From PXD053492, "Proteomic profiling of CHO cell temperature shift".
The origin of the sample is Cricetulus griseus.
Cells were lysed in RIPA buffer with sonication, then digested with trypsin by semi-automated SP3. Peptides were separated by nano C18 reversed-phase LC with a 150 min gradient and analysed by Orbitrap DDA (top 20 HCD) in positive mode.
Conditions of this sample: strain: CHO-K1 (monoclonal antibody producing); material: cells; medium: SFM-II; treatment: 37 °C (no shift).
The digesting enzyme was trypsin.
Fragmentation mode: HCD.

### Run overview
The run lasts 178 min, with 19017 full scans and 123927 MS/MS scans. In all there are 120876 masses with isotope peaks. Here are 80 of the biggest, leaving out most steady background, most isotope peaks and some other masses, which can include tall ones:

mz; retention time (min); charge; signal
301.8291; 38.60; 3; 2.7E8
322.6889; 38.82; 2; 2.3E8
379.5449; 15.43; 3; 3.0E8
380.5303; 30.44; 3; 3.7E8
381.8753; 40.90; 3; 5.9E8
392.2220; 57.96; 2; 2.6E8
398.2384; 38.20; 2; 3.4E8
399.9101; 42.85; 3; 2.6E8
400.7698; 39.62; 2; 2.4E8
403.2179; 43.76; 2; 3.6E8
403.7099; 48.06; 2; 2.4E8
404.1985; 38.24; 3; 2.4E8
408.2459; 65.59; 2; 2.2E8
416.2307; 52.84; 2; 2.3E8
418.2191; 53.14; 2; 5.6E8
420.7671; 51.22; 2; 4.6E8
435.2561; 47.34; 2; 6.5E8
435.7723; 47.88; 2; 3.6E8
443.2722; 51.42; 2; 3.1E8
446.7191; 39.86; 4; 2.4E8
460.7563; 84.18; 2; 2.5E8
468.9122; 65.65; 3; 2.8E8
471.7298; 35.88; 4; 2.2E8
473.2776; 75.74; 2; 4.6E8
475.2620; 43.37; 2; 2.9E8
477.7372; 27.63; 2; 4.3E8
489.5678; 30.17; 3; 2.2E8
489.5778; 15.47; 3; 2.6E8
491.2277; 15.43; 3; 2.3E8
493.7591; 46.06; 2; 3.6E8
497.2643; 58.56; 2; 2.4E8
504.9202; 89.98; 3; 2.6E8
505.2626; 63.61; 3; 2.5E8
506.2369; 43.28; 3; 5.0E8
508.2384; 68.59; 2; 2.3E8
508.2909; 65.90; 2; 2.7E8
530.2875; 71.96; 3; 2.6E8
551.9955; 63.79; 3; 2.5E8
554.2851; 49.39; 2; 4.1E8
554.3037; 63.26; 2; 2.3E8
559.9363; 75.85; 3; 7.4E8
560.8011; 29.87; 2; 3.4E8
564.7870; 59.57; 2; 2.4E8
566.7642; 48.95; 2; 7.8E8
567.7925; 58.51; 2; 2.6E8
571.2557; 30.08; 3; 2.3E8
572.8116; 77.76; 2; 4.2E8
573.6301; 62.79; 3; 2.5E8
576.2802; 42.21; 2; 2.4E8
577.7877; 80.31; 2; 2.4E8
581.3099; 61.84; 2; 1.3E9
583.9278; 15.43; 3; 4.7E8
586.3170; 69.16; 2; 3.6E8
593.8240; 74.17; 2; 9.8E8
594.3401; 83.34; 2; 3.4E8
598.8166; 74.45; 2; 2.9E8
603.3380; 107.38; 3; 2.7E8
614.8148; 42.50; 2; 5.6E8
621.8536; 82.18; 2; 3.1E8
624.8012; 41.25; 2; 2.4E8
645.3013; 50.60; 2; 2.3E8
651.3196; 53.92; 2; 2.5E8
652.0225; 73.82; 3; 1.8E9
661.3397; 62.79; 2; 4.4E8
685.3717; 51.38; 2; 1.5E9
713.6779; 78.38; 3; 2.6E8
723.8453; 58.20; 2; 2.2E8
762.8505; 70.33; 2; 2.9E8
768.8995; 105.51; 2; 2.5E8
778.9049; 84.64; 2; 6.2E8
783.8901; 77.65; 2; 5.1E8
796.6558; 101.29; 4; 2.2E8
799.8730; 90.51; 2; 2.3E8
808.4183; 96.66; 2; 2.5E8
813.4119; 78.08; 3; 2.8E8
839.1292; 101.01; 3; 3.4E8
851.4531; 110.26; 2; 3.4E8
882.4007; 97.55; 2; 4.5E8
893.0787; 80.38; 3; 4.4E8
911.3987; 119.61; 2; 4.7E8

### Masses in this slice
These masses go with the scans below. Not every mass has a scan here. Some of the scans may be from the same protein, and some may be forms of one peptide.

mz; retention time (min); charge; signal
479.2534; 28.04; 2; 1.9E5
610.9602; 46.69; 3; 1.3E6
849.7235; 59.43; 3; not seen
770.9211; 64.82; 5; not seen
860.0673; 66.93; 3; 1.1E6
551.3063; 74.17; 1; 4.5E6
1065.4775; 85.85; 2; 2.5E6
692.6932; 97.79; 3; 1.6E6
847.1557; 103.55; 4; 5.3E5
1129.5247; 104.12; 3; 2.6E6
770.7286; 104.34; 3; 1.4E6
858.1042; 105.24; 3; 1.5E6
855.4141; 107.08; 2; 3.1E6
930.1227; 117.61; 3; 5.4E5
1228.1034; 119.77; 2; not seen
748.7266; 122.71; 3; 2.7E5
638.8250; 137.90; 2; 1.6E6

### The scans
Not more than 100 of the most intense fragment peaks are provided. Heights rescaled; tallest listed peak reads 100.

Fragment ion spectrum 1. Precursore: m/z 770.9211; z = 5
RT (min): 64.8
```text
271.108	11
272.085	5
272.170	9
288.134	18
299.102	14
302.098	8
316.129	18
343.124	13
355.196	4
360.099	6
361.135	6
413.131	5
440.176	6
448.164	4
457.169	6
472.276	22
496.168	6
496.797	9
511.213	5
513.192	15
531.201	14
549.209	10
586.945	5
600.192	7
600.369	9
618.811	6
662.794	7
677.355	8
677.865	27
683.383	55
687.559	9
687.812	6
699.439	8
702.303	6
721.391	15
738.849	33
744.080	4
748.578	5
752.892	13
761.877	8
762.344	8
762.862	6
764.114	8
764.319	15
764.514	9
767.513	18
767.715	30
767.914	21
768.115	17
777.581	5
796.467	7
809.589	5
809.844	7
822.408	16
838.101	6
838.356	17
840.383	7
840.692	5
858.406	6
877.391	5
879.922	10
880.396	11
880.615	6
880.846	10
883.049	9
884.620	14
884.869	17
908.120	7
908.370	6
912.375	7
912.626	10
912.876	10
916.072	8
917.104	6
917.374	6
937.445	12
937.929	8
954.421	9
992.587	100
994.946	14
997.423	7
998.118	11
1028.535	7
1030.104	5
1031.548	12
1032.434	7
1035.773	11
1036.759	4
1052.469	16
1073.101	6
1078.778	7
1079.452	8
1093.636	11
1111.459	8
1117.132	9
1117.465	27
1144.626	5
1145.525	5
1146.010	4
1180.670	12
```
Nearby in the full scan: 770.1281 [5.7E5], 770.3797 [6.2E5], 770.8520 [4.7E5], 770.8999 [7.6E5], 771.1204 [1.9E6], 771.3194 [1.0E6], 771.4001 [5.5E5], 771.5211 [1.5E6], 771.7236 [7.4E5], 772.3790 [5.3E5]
Peptide: WEGEDEDEDVKDNWDDDDDENKEEAEVKPEVK (confidence 0.99)
Protein: Eukaryotic translation initiation factor 3 subunit J (Eif3j, A0A8C2LMG5)
Peak identities:
- parent-NH3⁵⁺ M+1, 767.72
- y28³⁺ M+1, 1117.47
- y4, 472.28
- parent-NH3⁵⁺ M+2, 767.91
- a2, 288.13
- b2, 316.13
- parent-NH3⁵⁺, 767.51
- parent-NH3⁵⁺ M+3, 768.12
- y18²⁺, 1052.47
- y14²⁺, 822.41
- y17²⁺, 994.95
- y16²⁺, 937.45
- y26³⁺, 1035.77
- y15²⁺, 879.92
- y28³⁺, 1117.13
- y22³⁺, 883.05
- y24³⁺, 954.42
- y5, 600.37
- y23³⁺, 916.07
- y6, 699.44
- internal-GED, 302.10
- y25³⁺, 997.42
- y27³⁺, 1078.78
- y15³⁺, 586.95
- y19²⁺, 1145.53
- internal-KPE, 355.20
Likely co-fragmented peptide: SDSASTPVIPQSVPR, 2+, precursor 770.90. Ions: y2 272.17, b4 361.14, b5 448.16, b6 549.21, y6 683.38, y7 796.47, y9 992.59, y10 1093.64, y11 1180.67

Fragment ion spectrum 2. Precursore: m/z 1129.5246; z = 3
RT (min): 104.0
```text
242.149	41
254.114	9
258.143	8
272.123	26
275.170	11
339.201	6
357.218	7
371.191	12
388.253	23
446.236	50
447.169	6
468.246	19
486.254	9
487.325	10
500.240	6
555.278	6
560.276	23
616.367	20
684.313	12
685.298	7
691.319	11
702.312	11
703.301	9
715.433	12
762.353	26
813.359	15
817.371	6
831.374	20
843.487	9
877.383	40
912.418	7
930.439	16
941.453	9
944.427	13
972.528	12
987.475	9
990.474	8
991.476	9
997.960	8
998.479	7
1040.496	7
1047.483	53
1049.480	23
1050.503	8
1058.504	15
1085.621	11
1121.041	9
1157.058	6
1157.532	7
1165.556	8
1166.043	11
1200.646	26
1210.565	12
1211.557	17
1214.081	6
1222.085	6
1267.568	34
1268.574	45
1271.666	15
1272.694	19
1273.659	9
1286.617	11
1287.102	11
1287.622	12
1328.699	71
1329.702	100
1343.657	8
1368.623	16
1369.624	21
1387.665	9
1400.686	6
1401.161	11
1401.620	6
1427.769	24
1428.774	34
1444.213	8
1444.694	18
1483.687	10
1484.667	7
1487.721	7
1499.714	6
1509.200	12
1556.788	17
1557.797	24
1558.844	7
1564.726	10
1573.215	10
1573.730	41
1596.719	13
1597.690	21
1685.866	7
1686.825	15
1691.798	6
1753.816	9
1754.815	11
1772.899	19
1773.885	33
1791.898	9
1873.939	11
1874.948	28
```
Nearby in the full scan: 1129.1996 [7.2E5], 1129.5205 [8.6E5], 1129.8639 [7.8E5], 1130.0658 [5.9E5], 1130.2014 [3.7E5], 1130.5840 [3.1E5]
Peptide: LQEESDLELAKETFGVNN[Deamidated]TGYGIDAMNPSSR (confidence 0.30) / LQEESDLELAKETFGVN[Deamidated]NTGYGIDAMNPSSR (confidence 0.30) / another sequence or form (confidence 0.40)
Protein: Eukaryotic translation initiation factor 3 subunit J (Eif3j, A0A8C2LMG5), if the peptide is right
Peak identities, assuming the first:
- y10, 1047.48
- y4, 446.24
- y12 M+1, 1268.57
- b2, 242.15
- y8, 877.38
- y12, 1267.57
- y7, 762.35
- internal-PSS, 272.12
- y5, 560.28
- y13 M+1, 1369.62
- y15, 1597.69
- y13, 1368.62
- b8, 944.43
- b3, 371.19
- y11, 1210.57
- y24²⁺, 1286.62
- y6, 691.32
- y17 M+1, 1754.82
- y29²⁺, 1573.22
- y29-NH3²⁺, 1564.73
- y9 M+1, 991.48
- internal-PSS-H2O, 254.11
- y17, 1753.82
- y22²⁺, 1165.56
- y9, 990.47
- b9-NH3, 1040.50
- b4, 500.24
- y28-H2O²⁺, 1499.71
- y23²⁺, 1222.09
- y26²⁺, 1400.69

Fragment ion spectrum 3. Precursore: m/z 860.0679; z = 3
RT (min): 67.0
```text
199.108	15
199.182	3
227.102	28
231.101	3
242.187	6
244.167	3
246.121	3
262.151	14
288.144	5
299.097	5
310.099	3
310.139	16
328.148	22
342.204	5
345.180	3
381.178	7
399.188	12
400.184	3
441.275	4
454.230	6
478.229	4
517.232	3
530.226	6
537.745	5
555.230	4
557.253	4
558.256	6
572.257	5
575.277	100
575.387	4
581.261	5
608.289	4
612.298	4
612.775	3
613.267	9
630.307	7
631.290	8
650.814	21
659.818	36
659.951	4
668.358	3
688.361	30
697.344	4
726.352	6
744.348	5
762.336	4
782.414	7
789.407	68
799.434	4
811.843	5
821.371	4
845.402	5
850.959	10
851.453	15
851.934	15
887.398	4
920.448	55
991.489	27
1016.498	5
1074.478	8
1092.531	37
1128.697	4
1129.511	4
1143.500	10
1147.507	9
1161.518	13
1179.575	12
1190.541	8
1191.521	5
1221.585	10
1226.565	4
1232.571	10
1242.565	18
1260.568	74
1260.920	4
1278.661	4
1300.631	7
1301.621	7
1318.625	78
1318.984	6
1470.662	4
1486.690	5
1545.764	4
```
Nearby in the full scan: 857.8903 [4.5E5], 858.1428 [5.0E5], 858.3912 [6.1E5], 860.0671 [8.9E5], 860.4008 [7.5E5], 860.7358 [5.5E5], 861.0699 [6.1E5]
Peptide: IKDDGTSQNDSVPETAMTLPSESR (confidence 0.99)
Protein: Leucine-rich repeat-containing protein 40 (Lrrc40, G3HB92)
Peak identities:
- y5, 575.28
- y12, 1318.63
- b12, 1260.57
- y7, 789.41
- y8, 920.45
- y10, 1092.53
- y12²⁺, 659.82
- y6, 688.36
- internal-PE, 227.10
- y9, 991.49
- internal-PET, 328.15
- y12-H2O²⁺, 650.81
- b12-H2O, 1242.57
- internal-PET-H2O, 310.14
- internal-PE-CO, 199.11
- y2, 262.15
- b11, 1161.52
- internal-DSVP, 399.19
- a12, 1232.57
- y11, 1221.59
- b11-H2O, 1143.50
- b10, 1074.48
- y12-NH3, 1301.62
- y12-H2O, 1300.63
- b6, 630.31
- internal-PETAM, 530.23
- b2, 242.19
- b4-H2O, 454.23
- y5-NH3, 558.26
- y14-NH3²⁺, 744.35
- b8, 845.40
- b11²⁺, 581.26
- b10²⁺, 537.75
- y5²⁺, 288.14
- b11-H2O²⁺, 572.26
- b14, 1486.69
- y4, 478.23
- b6-H2O, 612.30
- b16-NH3²⁺, 821.37
- y4-NH3²⁺, 231.10

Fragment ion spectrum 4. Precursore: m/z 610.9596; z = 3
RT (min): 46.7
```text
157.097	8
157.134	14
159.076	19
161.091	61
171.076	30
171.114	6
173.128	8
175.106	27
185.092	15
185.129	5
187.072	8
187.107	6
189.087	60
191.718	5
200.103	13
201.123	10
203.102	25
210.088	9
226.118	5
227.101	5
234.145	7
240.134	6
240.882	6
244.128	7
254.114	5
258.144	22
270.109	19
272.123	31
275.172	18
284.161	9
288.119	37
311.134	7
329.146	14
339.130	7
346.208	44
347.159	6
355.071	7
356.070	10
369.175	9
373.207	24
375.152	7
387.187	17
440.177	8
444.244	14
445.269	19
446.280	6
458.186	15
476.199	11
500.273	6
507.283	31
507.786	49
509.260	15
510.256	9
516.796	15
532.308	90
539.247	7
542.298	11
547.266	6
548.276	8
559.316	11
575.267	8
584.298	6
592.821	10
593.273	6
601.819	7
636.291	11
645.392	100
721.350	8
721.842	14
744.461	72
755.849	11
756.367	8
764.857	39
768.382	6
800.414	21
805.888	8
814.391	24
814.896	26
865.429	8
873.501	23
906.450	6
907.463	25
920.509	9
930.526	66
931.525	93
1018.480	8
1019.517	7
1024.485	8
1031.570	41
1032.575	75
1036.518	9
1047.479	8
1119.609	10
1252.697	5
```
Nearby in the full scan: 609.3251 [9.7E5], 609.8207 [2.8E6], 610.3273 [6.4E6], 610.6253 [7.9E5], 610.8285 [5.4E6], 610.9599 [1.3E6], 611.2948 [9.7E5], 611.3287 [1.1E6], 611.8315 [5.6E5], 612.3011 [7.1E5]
Peptide: TTVSGLSHSC[Carbamidomethyl]PGSPDLSK isolated at M+1 (confidence 0.90)
Protein: Dehydrogenase/reductase SDR family member 13 (Dhrs13, A0A9J7GD64)
Peak identities:
- y15²⁺, 764.86
- a2, 175.11
- y16²⁺ M+1, 814.90
- b2, 203.10
- y16²⁺, 814.39
- y8, 800.41
- b2-H2O, 185.09
- y4-H2O, 444.24
- b13²⁺, 636.29
- y15-H2O²⁺, 755.85
- b6, 559.32
- b3-H2O, 284.16
- y14²⁺, 721.35
- y10, 1047.48
- y2, 234.15

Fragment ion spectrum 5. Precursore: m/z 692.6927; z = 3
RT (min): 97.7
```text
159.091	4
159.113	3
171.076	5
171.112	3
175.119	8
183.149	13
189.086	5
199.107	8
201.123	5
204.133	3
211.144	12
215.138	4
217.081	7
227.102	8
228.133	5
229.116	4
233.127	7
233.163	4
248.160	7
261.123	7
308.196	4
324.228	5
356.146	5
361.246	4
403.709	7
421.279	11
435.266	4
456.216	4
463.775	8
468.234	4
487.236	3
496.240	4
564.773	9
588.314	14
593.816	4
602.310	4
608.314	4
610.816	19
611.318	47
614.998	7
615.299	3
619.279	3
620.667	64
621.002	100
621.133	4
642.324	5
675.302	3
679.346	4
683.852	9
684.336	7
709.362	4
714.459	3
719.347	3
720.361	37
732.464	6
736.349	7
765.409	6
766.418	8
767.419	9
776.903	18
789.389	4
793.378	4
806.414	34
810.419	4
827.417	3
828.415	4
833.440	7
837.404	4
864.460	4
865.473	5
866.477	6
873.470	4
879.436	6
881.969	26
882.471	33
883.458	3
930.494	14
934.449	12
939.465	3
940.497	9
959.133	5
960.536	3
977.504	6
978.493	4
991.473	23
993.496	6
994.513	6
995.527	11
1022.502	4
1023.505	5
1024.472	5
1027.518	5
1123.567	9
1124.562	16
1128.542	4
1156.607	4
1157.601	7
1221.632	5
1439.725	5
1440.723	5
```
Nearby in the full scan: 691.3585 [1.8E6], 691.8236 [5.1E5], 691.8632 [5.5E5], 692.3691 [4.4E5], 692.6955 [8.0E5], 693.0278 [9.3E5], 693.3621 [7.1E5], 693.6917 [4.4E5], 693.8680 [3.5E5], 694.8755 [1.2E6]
Peptide: TDPPILPLTHGPTGGFNWR (confidence 0.99)
Protein: Ubiquitin-associated and SH3 domain-containing protein B (A0A8C2MYV9)
Peak identities:
- y17³⁺ M+1, 621.00
- y17³⁺, 620.67
- y13²⁺, 720.36
- y16²⁺ M+1, 882.47
- y16²⁺, 881.97
- y9, 991.47
- y14²⁺, 776.90
- y16³⁺, 588.31
- y17²⁺, 930.49
- y8, 934.45
- internal-PPIL, 421.28
- y10²⁺, 564.77
- y1, 175.12
- y6, 736.35
- b2, 217.08
- y15²⁺, 833.44
- internal-PIL, 324.23
- y13 M+1, 1440.72
- a2, 189.09
- y13, 1439.73
- y10, 1128.54
- internal-PPI, 308.20
- y9²⁺, 496.24
- imm. W, 159.09
- y16-NH3²⁺, 873.47
- y7, 837.40
- y11²⁺, 615.30
- y9-H2O²⁺, 487.24

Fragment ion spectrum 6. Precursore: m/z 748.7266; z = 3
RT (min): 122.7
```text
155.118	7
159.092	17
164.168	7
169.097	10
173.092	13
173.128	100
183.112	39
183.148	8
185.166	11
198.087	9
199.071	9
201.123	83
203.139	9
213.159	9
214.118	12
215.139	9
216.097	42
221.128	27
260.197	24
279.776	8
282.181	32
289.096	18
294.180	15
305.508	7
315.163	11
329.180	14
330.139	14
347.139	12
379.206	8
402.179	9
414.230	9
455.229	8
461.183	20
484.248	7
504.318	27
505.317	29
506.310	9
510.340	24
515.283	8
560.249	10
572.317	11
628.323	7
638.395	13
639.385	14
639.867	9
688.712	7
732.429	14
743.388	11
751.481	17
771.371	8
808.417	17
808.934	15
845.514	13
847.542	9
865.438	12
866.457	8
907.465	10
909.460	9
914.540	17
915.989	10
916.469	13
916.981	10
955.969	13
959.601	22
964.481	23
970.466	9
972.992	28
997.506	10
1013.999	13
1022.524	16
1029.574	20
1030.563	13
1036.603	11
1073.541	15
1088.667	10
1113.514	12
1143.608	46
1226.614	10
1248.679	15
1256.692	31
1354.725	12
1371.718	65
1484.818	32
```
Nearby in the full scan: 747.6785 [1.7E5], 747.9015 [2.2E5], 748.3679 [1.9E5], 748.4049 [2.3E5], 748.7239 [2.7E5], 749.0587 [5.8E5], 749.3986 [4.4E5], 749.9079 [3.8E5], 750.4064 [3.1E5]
Peptide: VTVNTNMIDLNDYLQHILK (confidence 0.99)
Protein: Coatomer subunit beta (Copb1, A0A8C2MCC1)
Peak identities:
- a2, 173.13
- b2, 201.12
- y11, 1371.72
- y9, 1143.61
- internal-NT, 216.10
- b2-H2O, 183.11
- b3-H2O, 282.18
- y12, 1484.82
- y10, 1256.69
- y16²⁺, 972.99
- y2, 260.20
- y4, 510.34
- y16-NH3²⁺, 964.48
- y8, 1029.57
- internal-NTNM, 461.18
- y7, 914.54
- y13²⁺, 808.42
- y6, 751.48
- y17²⁺, 1022.52
- internal-NTN, 330.14
- y5, 638.40
- y17-NH3²⁺, 1014.00
- internal-VN, 214.12
- y14²⁺, 865.44
- internal-TNM, 347.14
- y11-NH3, 1354.73
- internal-TVN, 315.16
- y9²⁺, 572.32
- y15-NH3²⁺, 907.47
- y15²⁺, 915.99
- internal-NT-H2O, 198.09
- b4, 414.23
- b9-H2O, 970.47
- internal-LQH, 379.21
- b5, 515.28

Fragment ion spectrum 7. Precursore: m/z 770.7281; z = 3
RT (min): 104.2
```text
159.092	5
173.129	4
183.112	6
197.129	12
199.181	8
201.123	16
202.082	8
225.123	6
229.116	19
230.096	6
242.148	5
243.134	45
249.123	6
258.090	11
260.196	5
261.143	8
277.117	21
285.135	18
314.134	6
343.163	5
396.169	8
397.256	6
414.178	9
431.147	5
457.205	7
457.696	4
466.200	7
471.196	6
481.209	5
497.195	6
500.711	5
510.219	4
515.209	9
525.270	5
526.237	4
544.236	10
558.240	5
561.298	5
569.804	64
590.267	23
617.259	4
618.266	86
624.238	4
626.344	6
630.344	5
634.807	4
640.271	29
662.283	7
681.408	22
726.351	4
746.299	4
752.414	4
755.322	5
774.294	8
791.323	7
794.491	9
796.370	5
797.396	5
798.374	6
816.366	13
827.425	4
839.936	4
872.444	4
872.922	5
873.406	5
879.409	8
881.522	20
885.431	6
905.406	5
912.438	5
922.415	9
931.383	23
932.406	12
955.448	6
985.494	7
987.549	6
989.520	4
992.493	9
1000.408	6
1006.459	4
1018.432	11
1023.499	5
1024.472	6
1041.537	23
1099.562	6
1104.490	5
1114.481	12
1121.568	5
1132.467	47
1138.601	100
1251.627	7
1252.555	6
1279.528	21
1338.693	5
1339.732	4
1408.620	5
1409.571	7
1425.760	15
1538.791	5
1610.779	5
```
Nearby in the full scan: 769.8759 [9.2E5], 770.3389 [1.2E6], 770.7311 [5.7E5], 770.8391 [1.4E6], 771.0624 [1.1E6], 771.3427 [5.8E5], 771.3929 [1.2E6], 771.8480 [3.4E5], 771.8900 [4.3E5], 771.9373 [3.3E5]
Peptide: LDLSNNDISSLPC[Carbamidomethyl]SLGNLHLK (confidence 0.99)
Protein: Leucine-rich repeat-containing protein 40 (Lrrc40, G3HB92)
Peak identities:
- y10, 1138.60
- y10²⁺, 569.80
- y9, 1041.54
- y6, 681.41
- y8, 881.52
- b2, 229.12
- a2, 201.12
- y13, 1425.76
- y7, 794.49
- b12-H2O, 1251.63
- internal-NNDI, 457.21
- b8, 885.43
- y3, 397.26
- y11²⁺, 626.34
- b9-NH3, 955.45
- y10-NH3, 1121.57
- y10-NH3²⁺, 561.30
- b7-NH3, 755.32
- internal-NDI, 343.16
- y2, 260.20
- b5-H2O, 525.27
- y15²⁺, 827.43

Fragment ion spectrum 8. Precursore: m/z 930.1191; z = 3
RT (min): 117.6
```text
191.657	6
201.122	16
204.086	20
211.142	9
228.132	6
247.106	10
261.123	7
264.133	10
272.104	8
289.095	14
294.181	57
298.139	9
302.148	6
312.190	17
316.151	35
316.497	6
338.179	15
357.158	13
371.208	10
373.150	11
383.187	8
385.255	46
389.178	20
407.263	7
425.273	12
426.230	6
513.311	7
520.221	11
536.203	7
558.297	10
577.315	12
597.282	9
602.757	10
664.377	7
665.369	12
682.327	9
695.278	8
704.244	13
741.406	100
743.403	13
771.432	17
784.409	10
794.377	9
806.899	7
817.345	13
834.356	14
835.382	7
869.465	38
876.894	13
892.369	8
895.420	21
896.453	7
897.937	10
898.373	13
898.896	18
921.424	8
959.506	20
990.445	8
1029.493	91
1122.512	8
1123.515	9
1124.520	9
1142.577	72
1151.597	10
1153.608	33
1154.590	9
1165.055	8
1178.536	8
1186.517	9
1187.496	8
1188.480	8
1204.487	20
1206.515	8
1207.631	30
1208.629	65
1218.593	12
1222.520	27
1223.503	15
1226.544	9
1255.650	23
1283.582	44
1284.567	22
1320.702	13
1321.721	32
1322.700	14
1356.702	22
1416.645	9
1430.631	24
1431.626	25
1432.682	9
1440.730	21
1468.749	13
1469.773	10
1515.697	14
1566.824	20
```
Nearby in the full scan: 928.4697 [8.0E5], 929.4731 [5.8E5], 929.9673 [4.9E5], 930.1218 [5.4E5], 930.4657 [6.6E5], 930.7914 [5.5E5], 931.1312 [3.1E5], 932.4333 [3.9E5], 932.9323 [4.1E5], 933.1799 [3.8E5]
Peptide: QYEDQGLGETTPLTIIC[Carbamidomethyl]QPMQPLR (confidence 0.99)
Protein: Ubiquitin-associated and SH3 domain-containing protein B (A0A8C2MYV9)
Peak identities:
- y6, 741.41
- y8, 1029.49
- y9, 1142.58
- internal-TPL-H2O, 294.18
- y3, 385.26
- y7, 869.47
- b11, 1222.52
- y10, 1255.65
- y11, 1356.70
- y13, 1566.82
- internal-TPL, 312.19
- b14-H2O, 1515.70
- b7, 834.36
- b6-NH3, 704.24
- internal-QPM, 357.16
- b7-NH3, 817.35
- internal-PLTI, 425.27
- a2, 264.13
- y6²⁺, 371.21
- y12, 1469.77
- b13, 1432.68
- b4, 536.20
- y4, 513.31
- internal-GLG, 228.13

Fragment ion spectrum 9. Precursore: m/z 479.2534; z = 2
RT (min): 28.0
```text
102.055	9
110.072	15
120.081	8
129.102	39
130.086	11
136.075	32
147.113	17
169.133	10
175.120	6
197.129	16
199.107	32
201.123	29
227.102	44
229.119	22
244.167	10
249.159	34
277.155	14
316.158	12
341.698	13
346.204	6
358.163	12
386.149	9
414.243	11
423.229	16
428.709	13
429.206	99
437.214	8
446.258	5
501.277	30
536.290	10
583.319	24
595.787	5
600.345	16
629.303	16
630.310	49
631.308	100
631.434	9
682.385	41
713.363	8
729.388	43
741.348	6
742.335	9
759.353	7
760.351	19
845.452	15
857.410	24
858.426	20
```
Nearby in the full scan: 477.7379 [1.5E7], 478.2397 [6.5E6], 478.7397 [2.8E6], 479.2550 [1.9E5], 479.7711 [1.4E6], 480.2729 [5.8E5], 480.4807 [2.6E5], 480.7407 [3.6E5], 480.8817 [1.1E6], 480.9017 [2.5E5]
Peptide: VEEVSPAAR (confidence 0.99)
Protein: Dehydrogenase/reductase SDR family member 13 (Dhrs13, A0A9J7GD64)
Peak identities:
- y7, 729.39
- y5, 501.28
- a2, 201.12
- y6-NH3, 583.32
- b2, 229.12
- y8, 858.43
- y6, 600.35
- b3, 358.16
- y4, 414.24
- imm. E, 102.06
- y1, 175.12
Likely co-fragmented peptide: LYVHEAVK, 2+, precursor 479.77. Ions: y1 147.11, b2 277.16, y4 446.26, y6 682.39, b6 713.36, y7 845.45

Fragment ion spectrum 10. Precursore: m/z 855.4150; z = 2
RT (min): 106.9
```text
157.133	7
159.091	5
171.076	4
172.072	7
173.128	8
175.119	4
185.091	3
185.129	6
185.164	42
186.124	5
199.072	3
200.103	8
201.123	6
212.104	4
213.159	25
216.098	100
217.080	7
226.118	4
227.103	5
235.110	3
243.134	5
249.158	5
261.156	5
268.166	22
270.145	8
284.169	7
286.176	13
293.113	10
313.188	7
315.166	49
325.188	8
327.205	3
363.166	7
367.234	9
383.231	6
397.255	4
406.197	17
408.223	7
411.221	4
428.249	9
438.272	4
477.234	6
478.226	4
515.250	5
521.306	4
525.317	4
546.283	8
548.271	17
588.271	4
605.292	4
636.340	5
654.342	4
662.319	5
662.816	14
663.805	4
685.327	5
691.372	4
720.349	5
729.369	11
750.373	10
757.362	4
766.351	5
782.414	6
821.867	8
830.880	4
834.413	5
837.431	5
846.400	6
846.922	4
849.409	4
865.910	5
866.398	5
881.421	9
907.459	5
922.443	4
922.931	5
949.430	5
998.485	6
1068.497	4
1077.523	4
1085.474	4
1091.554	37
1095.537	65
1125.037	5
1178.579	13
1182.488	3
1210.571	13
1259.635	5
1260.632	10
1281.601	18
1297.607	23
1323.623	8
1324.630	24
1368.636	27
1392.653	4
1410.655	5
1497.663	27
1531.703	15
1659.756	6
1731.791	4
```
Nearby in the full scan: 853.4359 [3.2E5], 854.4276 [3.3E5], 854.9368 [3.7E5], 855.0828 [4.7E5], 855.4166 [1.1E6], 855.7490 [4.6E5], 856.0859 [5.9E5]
Peptide: VLSECSPLMNDIFNK (confidence 0.99)
Protein: Coatomer subunit beta (Copb1, A0A8C2MCC1)
Peak identities:
- a2, 185.16
- y9, 1091.55
- y13, 1497.66
- b2, 213.16
- y11, 1281.60
- y10, 1178.58
- y6, 750.37
- y7, 881.42
- y9²⁺, 546.28
- y3, 408.22
- parent-H2O²⁺, 846.40
- y12, 1410.66
- y5, 636.34
- y2, 261.16
- y4, 521.31
- y12-H2O, 1392.65
- b4-H2O, 411.22

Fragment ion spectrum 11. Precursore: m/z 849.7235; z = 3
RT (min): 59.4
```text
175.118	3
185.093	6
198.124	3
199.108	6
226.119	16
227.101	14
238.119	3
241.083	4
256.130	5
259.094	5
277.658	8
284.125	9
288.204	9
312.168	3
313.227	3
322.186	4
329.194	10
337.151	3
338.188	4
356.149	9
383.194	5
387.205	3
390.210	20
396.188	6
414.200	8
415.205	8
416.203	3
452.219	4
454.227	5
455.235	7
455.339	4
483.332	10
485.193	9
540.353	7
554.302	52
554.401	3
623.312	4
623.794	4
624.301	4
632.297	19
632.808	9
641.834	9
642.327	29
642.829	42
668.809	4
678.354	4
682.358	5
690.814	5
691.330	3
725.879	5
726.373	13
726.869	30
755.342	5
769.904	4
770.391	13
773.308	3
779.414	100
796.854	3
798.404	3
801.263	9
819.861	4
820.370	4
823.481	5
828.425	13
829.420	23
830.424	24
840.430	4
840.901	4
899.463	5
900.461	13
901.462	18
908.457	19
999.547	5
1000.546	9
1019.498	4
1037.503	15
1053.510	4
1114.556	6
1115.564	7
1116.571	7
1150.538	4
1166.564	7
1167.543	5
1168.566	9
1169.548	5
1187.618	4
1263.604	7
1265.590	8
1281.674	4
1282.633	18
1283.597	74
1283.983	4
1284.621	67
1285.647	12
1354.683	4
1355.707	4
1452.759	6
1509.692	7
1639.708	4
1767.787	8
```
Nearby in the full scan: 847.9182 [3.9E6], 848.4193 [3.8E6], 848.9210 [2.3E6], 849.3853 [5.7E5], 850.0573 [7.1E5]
Peptide: KLAGLGPGEDDDDPEEEPQPQGPR isolated at M+1 (confidence 0.99)
Protein: Dehydrogenase/reductase SDR family member 13 (Dhrs13, A0A9J7GD64)
Peak identities:
- y7, 779.41
- b13, 1283.60
- y5, 554.30
- y7²⁺, 390.21
- y11²⁺, 632.30
- y8, 908.46
- y9, 1037.50
- y3, 329.19
- b5, 483.33
- internal-PEEE, 485.19
- internal-PGE, 284.13
- internal-PEE, 356.15
- b12, 1168.57
- y5²⁺, 277.66
- b17, 1767.79
- b6, 540.35
- y10, 1166.56
- b15, 1509.69
- y11, 1263.60
- b9, 823.48
- b15²⁺, 755.34
- y6, 682.36
- b14²⁺, 690.81
- y11-NH3²⁺ M+1, 624.30
- b16²⁺ M+1, 820.37
- y11-NH3²⁺, 623.79
- b11, 1053.51
- internal-EPQP, 452.22
- y9-H2O, 1019.50
- b16²⁺, 819.86
- b12-H2O, 1150.54
- y1, 175.12
- y3-NH3, 312.17
- b3, 313.23

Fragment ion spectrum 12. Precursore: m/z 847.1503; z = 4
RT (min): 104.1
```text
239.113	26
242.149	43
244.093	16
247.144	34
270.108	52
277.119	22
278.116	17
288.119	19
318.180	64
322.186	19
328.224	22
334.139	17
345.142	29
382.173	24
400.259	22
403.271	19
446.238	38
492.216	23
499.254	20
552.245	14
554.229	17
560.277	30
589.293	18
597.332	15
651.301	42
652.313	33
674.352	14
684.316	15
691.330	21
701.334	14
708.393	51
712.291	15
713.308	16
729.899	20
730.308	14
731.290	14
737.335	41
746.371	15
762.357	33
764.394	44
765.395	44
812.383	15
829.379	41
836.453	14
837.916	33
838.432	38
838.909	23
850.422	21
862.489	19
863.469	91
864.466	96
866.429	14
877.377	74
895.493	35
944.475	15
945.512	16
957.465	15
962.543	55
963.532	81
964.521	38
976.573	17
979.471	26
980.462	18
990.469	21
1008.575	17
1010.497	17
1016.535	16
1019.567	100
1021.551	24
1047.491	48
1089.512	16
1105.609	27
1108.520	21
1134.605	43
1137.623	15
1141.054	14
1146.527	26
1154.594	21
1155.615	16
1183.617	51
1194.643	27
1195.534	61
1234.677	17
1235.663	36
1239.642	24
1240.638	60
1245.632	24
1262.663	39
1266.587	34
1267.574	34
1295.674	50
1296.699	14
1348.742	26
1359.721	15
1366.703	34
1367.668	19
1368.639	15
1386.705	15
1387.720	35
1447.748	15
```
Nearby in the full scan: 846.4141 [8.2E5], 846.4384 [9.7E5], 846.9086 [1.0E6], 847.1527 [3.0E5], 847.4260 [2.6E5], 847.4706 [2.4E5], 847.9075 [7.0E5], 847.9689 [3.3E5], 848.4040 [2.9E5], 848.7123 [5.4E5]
Peptide: LQEESDLELAKETFGVNNTGYGIDAMNPSSR (confidence 0.90)
Protein: Eukaryotic translation initiation factor 3 subunit J (Eif3j, A0A8C2LMG5)
Peak identities:
- y8, 877.38
- y10, 1047.49
- b2, 242.15
- y4, 446.24
- y12, 1267.57
- y7, 762.36
- y5, 560.28
- y9, 990.47
- y6, 691.33
- b12-H2O, 1367.67
- y13, 1368.64
Likely co-fragmented peptide: TILATGELGSLTNIYK, 2+, precursor 847.47. Ions: b3 328.22, y8 895.49, y9 1008.58, y10 1137.62, y11 1194.64

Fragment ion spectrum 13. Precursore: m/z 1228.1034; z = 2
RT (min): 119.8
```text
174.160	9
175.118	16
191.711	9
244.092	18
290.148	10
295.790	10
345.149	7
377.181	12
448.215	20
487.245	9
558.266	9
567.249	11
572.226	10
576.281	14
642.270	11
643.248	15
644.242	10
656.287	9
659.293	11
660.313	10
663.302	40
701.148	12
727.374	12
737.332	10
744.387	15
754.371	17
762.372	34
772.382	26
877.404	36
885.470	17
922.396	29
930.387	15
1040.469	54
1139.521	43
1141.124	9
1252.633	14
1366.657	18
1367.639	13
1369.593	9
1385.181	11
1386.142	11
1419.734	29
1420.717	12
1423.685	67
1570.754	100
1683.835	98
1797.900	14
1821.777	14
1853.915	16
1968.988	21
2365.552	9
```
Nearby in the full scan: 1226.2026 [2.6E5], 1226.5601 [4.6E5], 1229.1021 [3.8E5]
Peptide: VASTENGIIFGNIVYDVSGAASDR (confidence 0.99)
Protein: Coatomer subunit beta (Copb1, A0A8C2MCC1)
Peak identities:
- y15, 1570.75
- y16, 1683.84
- y14, 1423.69
- y10, 1040.47
- y11, 1139.52
- y7, 663.30
- y9, 877.40
- y8, 762.37
- b8, 772.38
- y4, 448.22
- internal-EN, 244.09
- y13, 1366.66
- b8-H2O, 754.37
- b9, 885.47
- y18, 1853.92
- y1, 175.12
- a8, 744.39
- y6, 576.28
- y12, 1252.63
- y3, 377.18
- b7, 659.29
- b7-NH3, 642.27
- y2, 290.15
- y6-H2O, 558.27

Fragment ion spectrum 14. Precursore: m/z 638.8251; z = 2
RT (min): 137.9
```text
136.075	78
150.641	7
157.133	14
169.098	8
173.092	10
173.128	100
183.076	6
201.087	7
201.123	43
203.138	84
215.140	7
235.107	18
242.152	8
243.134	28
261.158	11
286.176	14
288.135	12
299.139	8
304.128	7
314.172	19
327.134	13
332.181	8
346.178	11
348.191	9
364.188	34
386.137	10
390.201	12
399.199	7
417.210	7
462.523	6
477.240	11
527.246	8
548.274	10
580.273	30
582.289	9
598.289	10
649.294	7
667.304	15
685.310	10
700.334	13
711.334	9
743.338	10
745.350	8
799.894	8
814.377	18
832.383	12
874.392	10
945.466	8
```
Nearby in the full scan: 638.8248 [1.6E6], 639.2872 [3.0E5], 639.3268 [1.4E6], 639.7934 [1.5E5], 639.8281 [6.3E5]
Peptide: SLYYASFLEAL (confidence 0.99)
Protein: Eukaryotic translation initiation factor 3 subunit J (Eif3j, A0A8C2LMG5)
Peak identities:
- a2, 173.13
- y2, 203.14
- imm. Y, 136.08
- b2, 201.12
- b3, 364.19
- b5-H2O, 580.27
- internal-LE, 243.13
- y3-H2O, 314.17
- internal-YA, 235.11
- b7-H2O, 814.38
- b6-H2O, 667.30
- internal-YY, 327.13
- internal-FLE, 390.20
- b7, 832.38
- b3-H2O, 346.18
- internal-FL, 261.16
- b6, 685.31
- b5, 598.29
- internal-EA-CO, 173.09
- internal-SFL, 348.19
- y3, 332.18
- b4, 527.25
- internal-YY-CO, 299.14
- b8, 945.47
- internal-LE-CO, 215.14
- internal-EA, 201.09
- internal-EA-H2O, 183.08

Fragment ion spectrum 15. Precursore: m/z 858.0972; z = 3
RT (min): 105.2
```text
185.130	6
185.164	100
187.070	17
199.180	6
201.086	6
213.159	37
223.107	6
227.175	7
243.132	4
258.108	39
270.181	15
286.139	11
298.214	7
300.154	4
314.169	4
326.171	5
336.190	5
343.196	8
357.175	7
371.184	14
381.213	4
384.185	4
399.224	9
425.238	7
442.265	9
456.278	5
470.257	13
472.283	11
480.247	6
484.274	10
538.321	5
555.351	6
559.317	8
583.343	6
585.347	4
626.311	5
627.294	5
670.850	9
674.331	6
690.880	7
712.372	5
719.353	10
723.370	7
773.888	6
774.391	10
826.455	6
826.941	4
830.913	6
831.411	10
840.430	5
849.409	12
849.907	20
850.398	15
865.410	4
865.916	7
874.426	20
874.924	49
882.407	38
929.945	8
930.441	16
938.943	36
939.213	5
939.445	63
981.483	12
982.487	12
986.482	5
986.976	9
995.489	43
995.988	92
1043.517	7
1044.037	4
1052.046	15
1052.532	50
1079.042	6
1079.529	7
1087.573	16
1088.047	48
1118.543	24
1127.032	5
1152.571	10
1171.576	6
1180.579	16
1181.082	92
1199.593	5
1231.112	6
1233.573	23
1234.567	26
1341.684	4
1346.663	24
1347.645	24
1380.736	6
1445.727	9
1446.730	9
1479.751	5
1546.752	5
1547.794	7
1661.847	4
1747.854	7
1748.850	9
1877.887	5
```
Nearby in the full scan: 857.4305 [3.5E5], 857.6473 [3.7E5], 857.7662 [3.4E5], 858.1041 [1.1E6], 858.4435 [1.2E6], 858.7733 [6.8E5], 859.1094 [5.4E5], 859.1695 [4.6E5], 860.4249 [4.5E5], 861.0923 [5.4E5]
Peptide: LVGEALLESNTVIDHVYC[Carbamidomethyl]SPSLR (confidence 0.90)
Protein: Ubiquitin-associated and SH3 domain-containing protein B (A0A8C2MYV9)
Peak identities:
- a2, 185.16
- y17²⁺ M+1, 995.99
- y16²⁺ M+1, 939.45
- y17²⁺, 995.49
- internal-GEA, 258.11
- y7, 882.41
- b2, 213.16
- y16²⁺, 938.94
- y10 M+1, 1234.57
- y11, 1346.66
- y9, 1118.54
- y10, 1233.57
- y15²⁺, 874.43
- y16-NH3²⁺, 930.44
- y21²⁺, 1180.58
- b3, 270.18
- y18²⁺, 1052.05
- b5, 470.26
- y8 M+1, 982.49
- y8, 981.48
- internal-VGE, 286.14
- y4, 472.28
- y14²⁺ M+1, 831.41
- y13²⁺ M+1, 774.39
- y6, 719.35
- y12 M+1, 1446.73
- y12, 1445.73
- a5, 442.27
- b4, 399.22
- y15 M+1, 1748.85
- y17-NH3²⁺, 986.98
- y5, 559.32
- y16-H2O²⁺, 929.95
- internal-ALL, 298.21
- y12²⁺, 723.37
- y18-NH3²⁺, 1043.52
- internal-VGEA, 357.18
- y15, 1747.85
- y15-NH3²⁺, 865.92
- b6, 583.34
- y14²⁺, 830.91
- y13²⁺, 773.89
- a6, 555.35
- y19-NH3²⁺, 1079.04
- y21-H2O²⁺, 1171.58
- y17-H2O²⁺, 986.48
- b22²⁺, 1199.59
- y13, 1546.75
- b4-H2O, 381.21
- internal-EAL, 314.17
- y15-H2O²⁺, 865.41

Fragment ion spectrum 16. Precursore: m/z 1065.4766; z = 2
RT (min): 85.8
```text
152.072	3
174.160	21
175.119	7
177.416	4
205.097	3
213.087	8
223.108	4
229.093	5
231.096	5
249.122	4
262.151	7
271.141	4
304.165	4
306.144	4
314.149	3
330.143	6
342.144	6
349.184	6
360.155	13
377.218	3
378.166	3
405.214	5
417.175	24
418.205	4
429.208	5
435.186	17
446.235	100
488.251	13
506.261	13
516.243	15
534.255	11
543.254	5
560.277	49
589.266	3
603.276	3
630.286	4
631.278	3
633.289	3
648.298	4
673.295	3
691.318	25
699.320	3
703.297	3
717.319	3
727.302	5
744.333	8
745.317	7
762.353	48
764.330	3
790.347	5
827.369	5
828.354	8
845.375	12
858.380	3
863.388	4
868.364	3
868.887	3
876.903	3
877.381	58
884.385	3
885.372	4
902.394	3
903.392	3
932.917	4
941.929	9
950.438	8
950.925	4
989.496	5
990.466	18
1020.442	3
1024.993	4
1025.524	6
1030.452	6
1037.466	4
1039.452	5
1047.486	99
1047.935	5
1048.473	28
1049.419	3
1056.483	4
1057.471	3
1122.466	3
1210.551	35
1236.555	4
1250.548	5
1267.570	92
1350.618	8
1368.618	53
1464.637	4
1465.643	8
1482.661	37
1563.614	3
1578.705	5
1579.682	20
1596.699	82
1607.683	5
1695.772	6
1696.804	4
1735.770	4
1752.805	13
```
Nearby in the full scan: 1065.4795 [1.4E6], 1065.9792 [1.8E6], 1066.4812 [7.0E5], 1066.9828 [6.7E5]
Against scan 12, the neutral mass is about 1255.63 Da lighter. Shared peaks include that scan's y4, y5, y6, y8, y9, y10 and y12.
Peptide: ETFGVNNTGYGIDAMNPSSR (confidence 0.99)
Protein: Eukaryotic translation initiation factor 3 subunit J (Eif3j, A0A8C2LMG5)
Peak identities:
- y4, 446.24
- y10, 1047.49
- y12, 1267.57
- y15, 1596.70
- y8, 877.38
- b13, 1368.62
- y5, 560.28
- y14, 1482.66
- y11, 1210.55
- y6, 691.32
- b4-H2O, 417.18
- y15-NH3, 1579.68
- y9, 990.47
- b4, 435.19
- b5-H2O, 516.24
- y17, 1752.81
- b3-H2O, 360.16
- a5, 506.26
- b8-H2O, 845.38
- b5, 534.26
- y18-NH3²⁺, 941.93
- y18²⁺, 950.44
- b2-H2O, 213.09
- y14-NH3, 1465.64
- b7-H2O, 744.33
- y1, 175.12
- b7-NH3, 745.32
- y2, 262.15
- internal-NNT, 330.14
- y3, 349.18
- y10-NH3, 1030.45
- y16, 1695.77
- internal-NN, 229.09
- y4-NH3, 429.21
- y15-H2O, 1578.71
- y12-NH3, 1250.55
- b2, 231.10
- y15-NH3²⁺, 790.35
- y5-NH3, 543.25
- internal-TFGV, 405.21
- y14-H2O, 1464.64
- b6, 648.30
- b6-H2O, 630.29
- b12-NH3, 1236.56
- internal-FGV, 304.17
- internal-TF, 249.12
- internal-TFG, 306.14
- b8, 863.39
- y17-NH3, 1735.77
- internal-GVN, 271.14
- parent-H2O²⁺, 1056.48
- internal-FGVN, 418.21
- b9-NH3, 903.39
- internal-FG, 205.10
- b3, 378.17
- b9-H2O, 902.39
- b6-NH3, 631.28
- y17²⁺, 876.90

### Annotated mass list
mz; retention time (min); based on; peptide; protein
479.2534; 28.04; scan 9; VEEVSPAAR; Dhrs13
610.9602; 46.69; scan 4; TTVSGLSHSC[Carbamidomethyl]PGSPDLSK isolated at M+1; Dhrs13
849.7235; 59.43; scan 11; KLAGLGPGEDDDDPEEEPQPQGPR isolated at M+1; Dhrs13
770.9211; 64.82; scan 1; WEGEDEDEDVKDNWDDDDDENKEEAEVKPEVK; Eif3j
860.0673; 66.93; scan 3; IKDDGTSQNDSVPETAMTLPSESR; Lrrc40
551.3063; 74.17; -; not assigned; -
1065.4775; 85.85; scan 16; ETFGVNNTGYGIDAMNPSSR; Eif3j
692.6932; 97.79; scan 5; TDPPILPLTHGPTGGFNWR; Ubiquitin-associated and SH3 domain-containing protein B (A0A8C2MYV9)
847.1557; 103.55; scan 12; LQEESDLELAKETFGVNNTGYGIDAMNPSSR; Eif3j
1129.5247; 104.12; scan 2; LQEESDLELAKETFGVNN[Deamidated]TGYGIDAMNPSSR (only a guess); Eif3j, if the peptide is right
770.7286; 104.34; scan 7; LDLSNNDISSLPC[Carbamidomethyl]SLGNLHLK; Lrrc40
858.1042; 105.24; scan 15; LVGEALLESNTVIDHVYC[Carbamidomethyl]SPSLR; Ubiquitin-associated and SH3 domain-containing protein B (A0A8C2MYV9)
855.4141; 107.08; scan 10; VLSECSPLMNDIFNK; Copb1
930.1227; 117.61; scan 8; QYEDQGLGETTPLTIIC[Carbamidomethyl]QPMQPLR; Ubiquitin-associated and SH3 domain-containing protein B (A0A8C2MYV9)
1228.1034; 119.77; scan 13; VASTENGIIFGNIVYDVSGAASDR; Copb1
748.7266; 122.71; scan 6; VTVNTNMIDLNDYLQHILK; Copb1
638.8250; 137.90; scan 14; SLYYASFLEAL; Eif3j

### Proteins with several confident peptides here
- Scans 1, 12, 14 and 16: 4 peptides of Eukaryotic translation initiation factor 3 subunit J (Eif3j, A0A8C2LMG5). These scans cover residues 42-73, 126-156 and 176-186 of its 261 residues. Scan 2 may belong here too.
- Scans 3 and 7: 2 peptides of Leucine-rich repeat-containing protein 40 (Lrrc40, G3HB92). These scans cover residues 317-337 and 369-392 of its 602 residues.
- Scans 4, 9 and 11: 3 peptides of Dehydrogenase/reductase SDR family member 13 (Dhrs13, A0A9J7GD64). These scans cover residues 287-295, 309-332 and 345-362 of its 377 residues.
- Scans 5, 8 and 15: 3 peptides of Ubiquitin-associated and SH3 domain-containing protein B (A0A8C2MYV9). These scans cover residues 340-363, 440-462 and 614-632 of its 638 residues.
- Scans 6, 10 and 13: 3 peptides of Coatomer subunit beta (Copb1, A0A8C2MCC1). These scans cover residues 619-633, 791-814 and 853-871 of its 953 residues.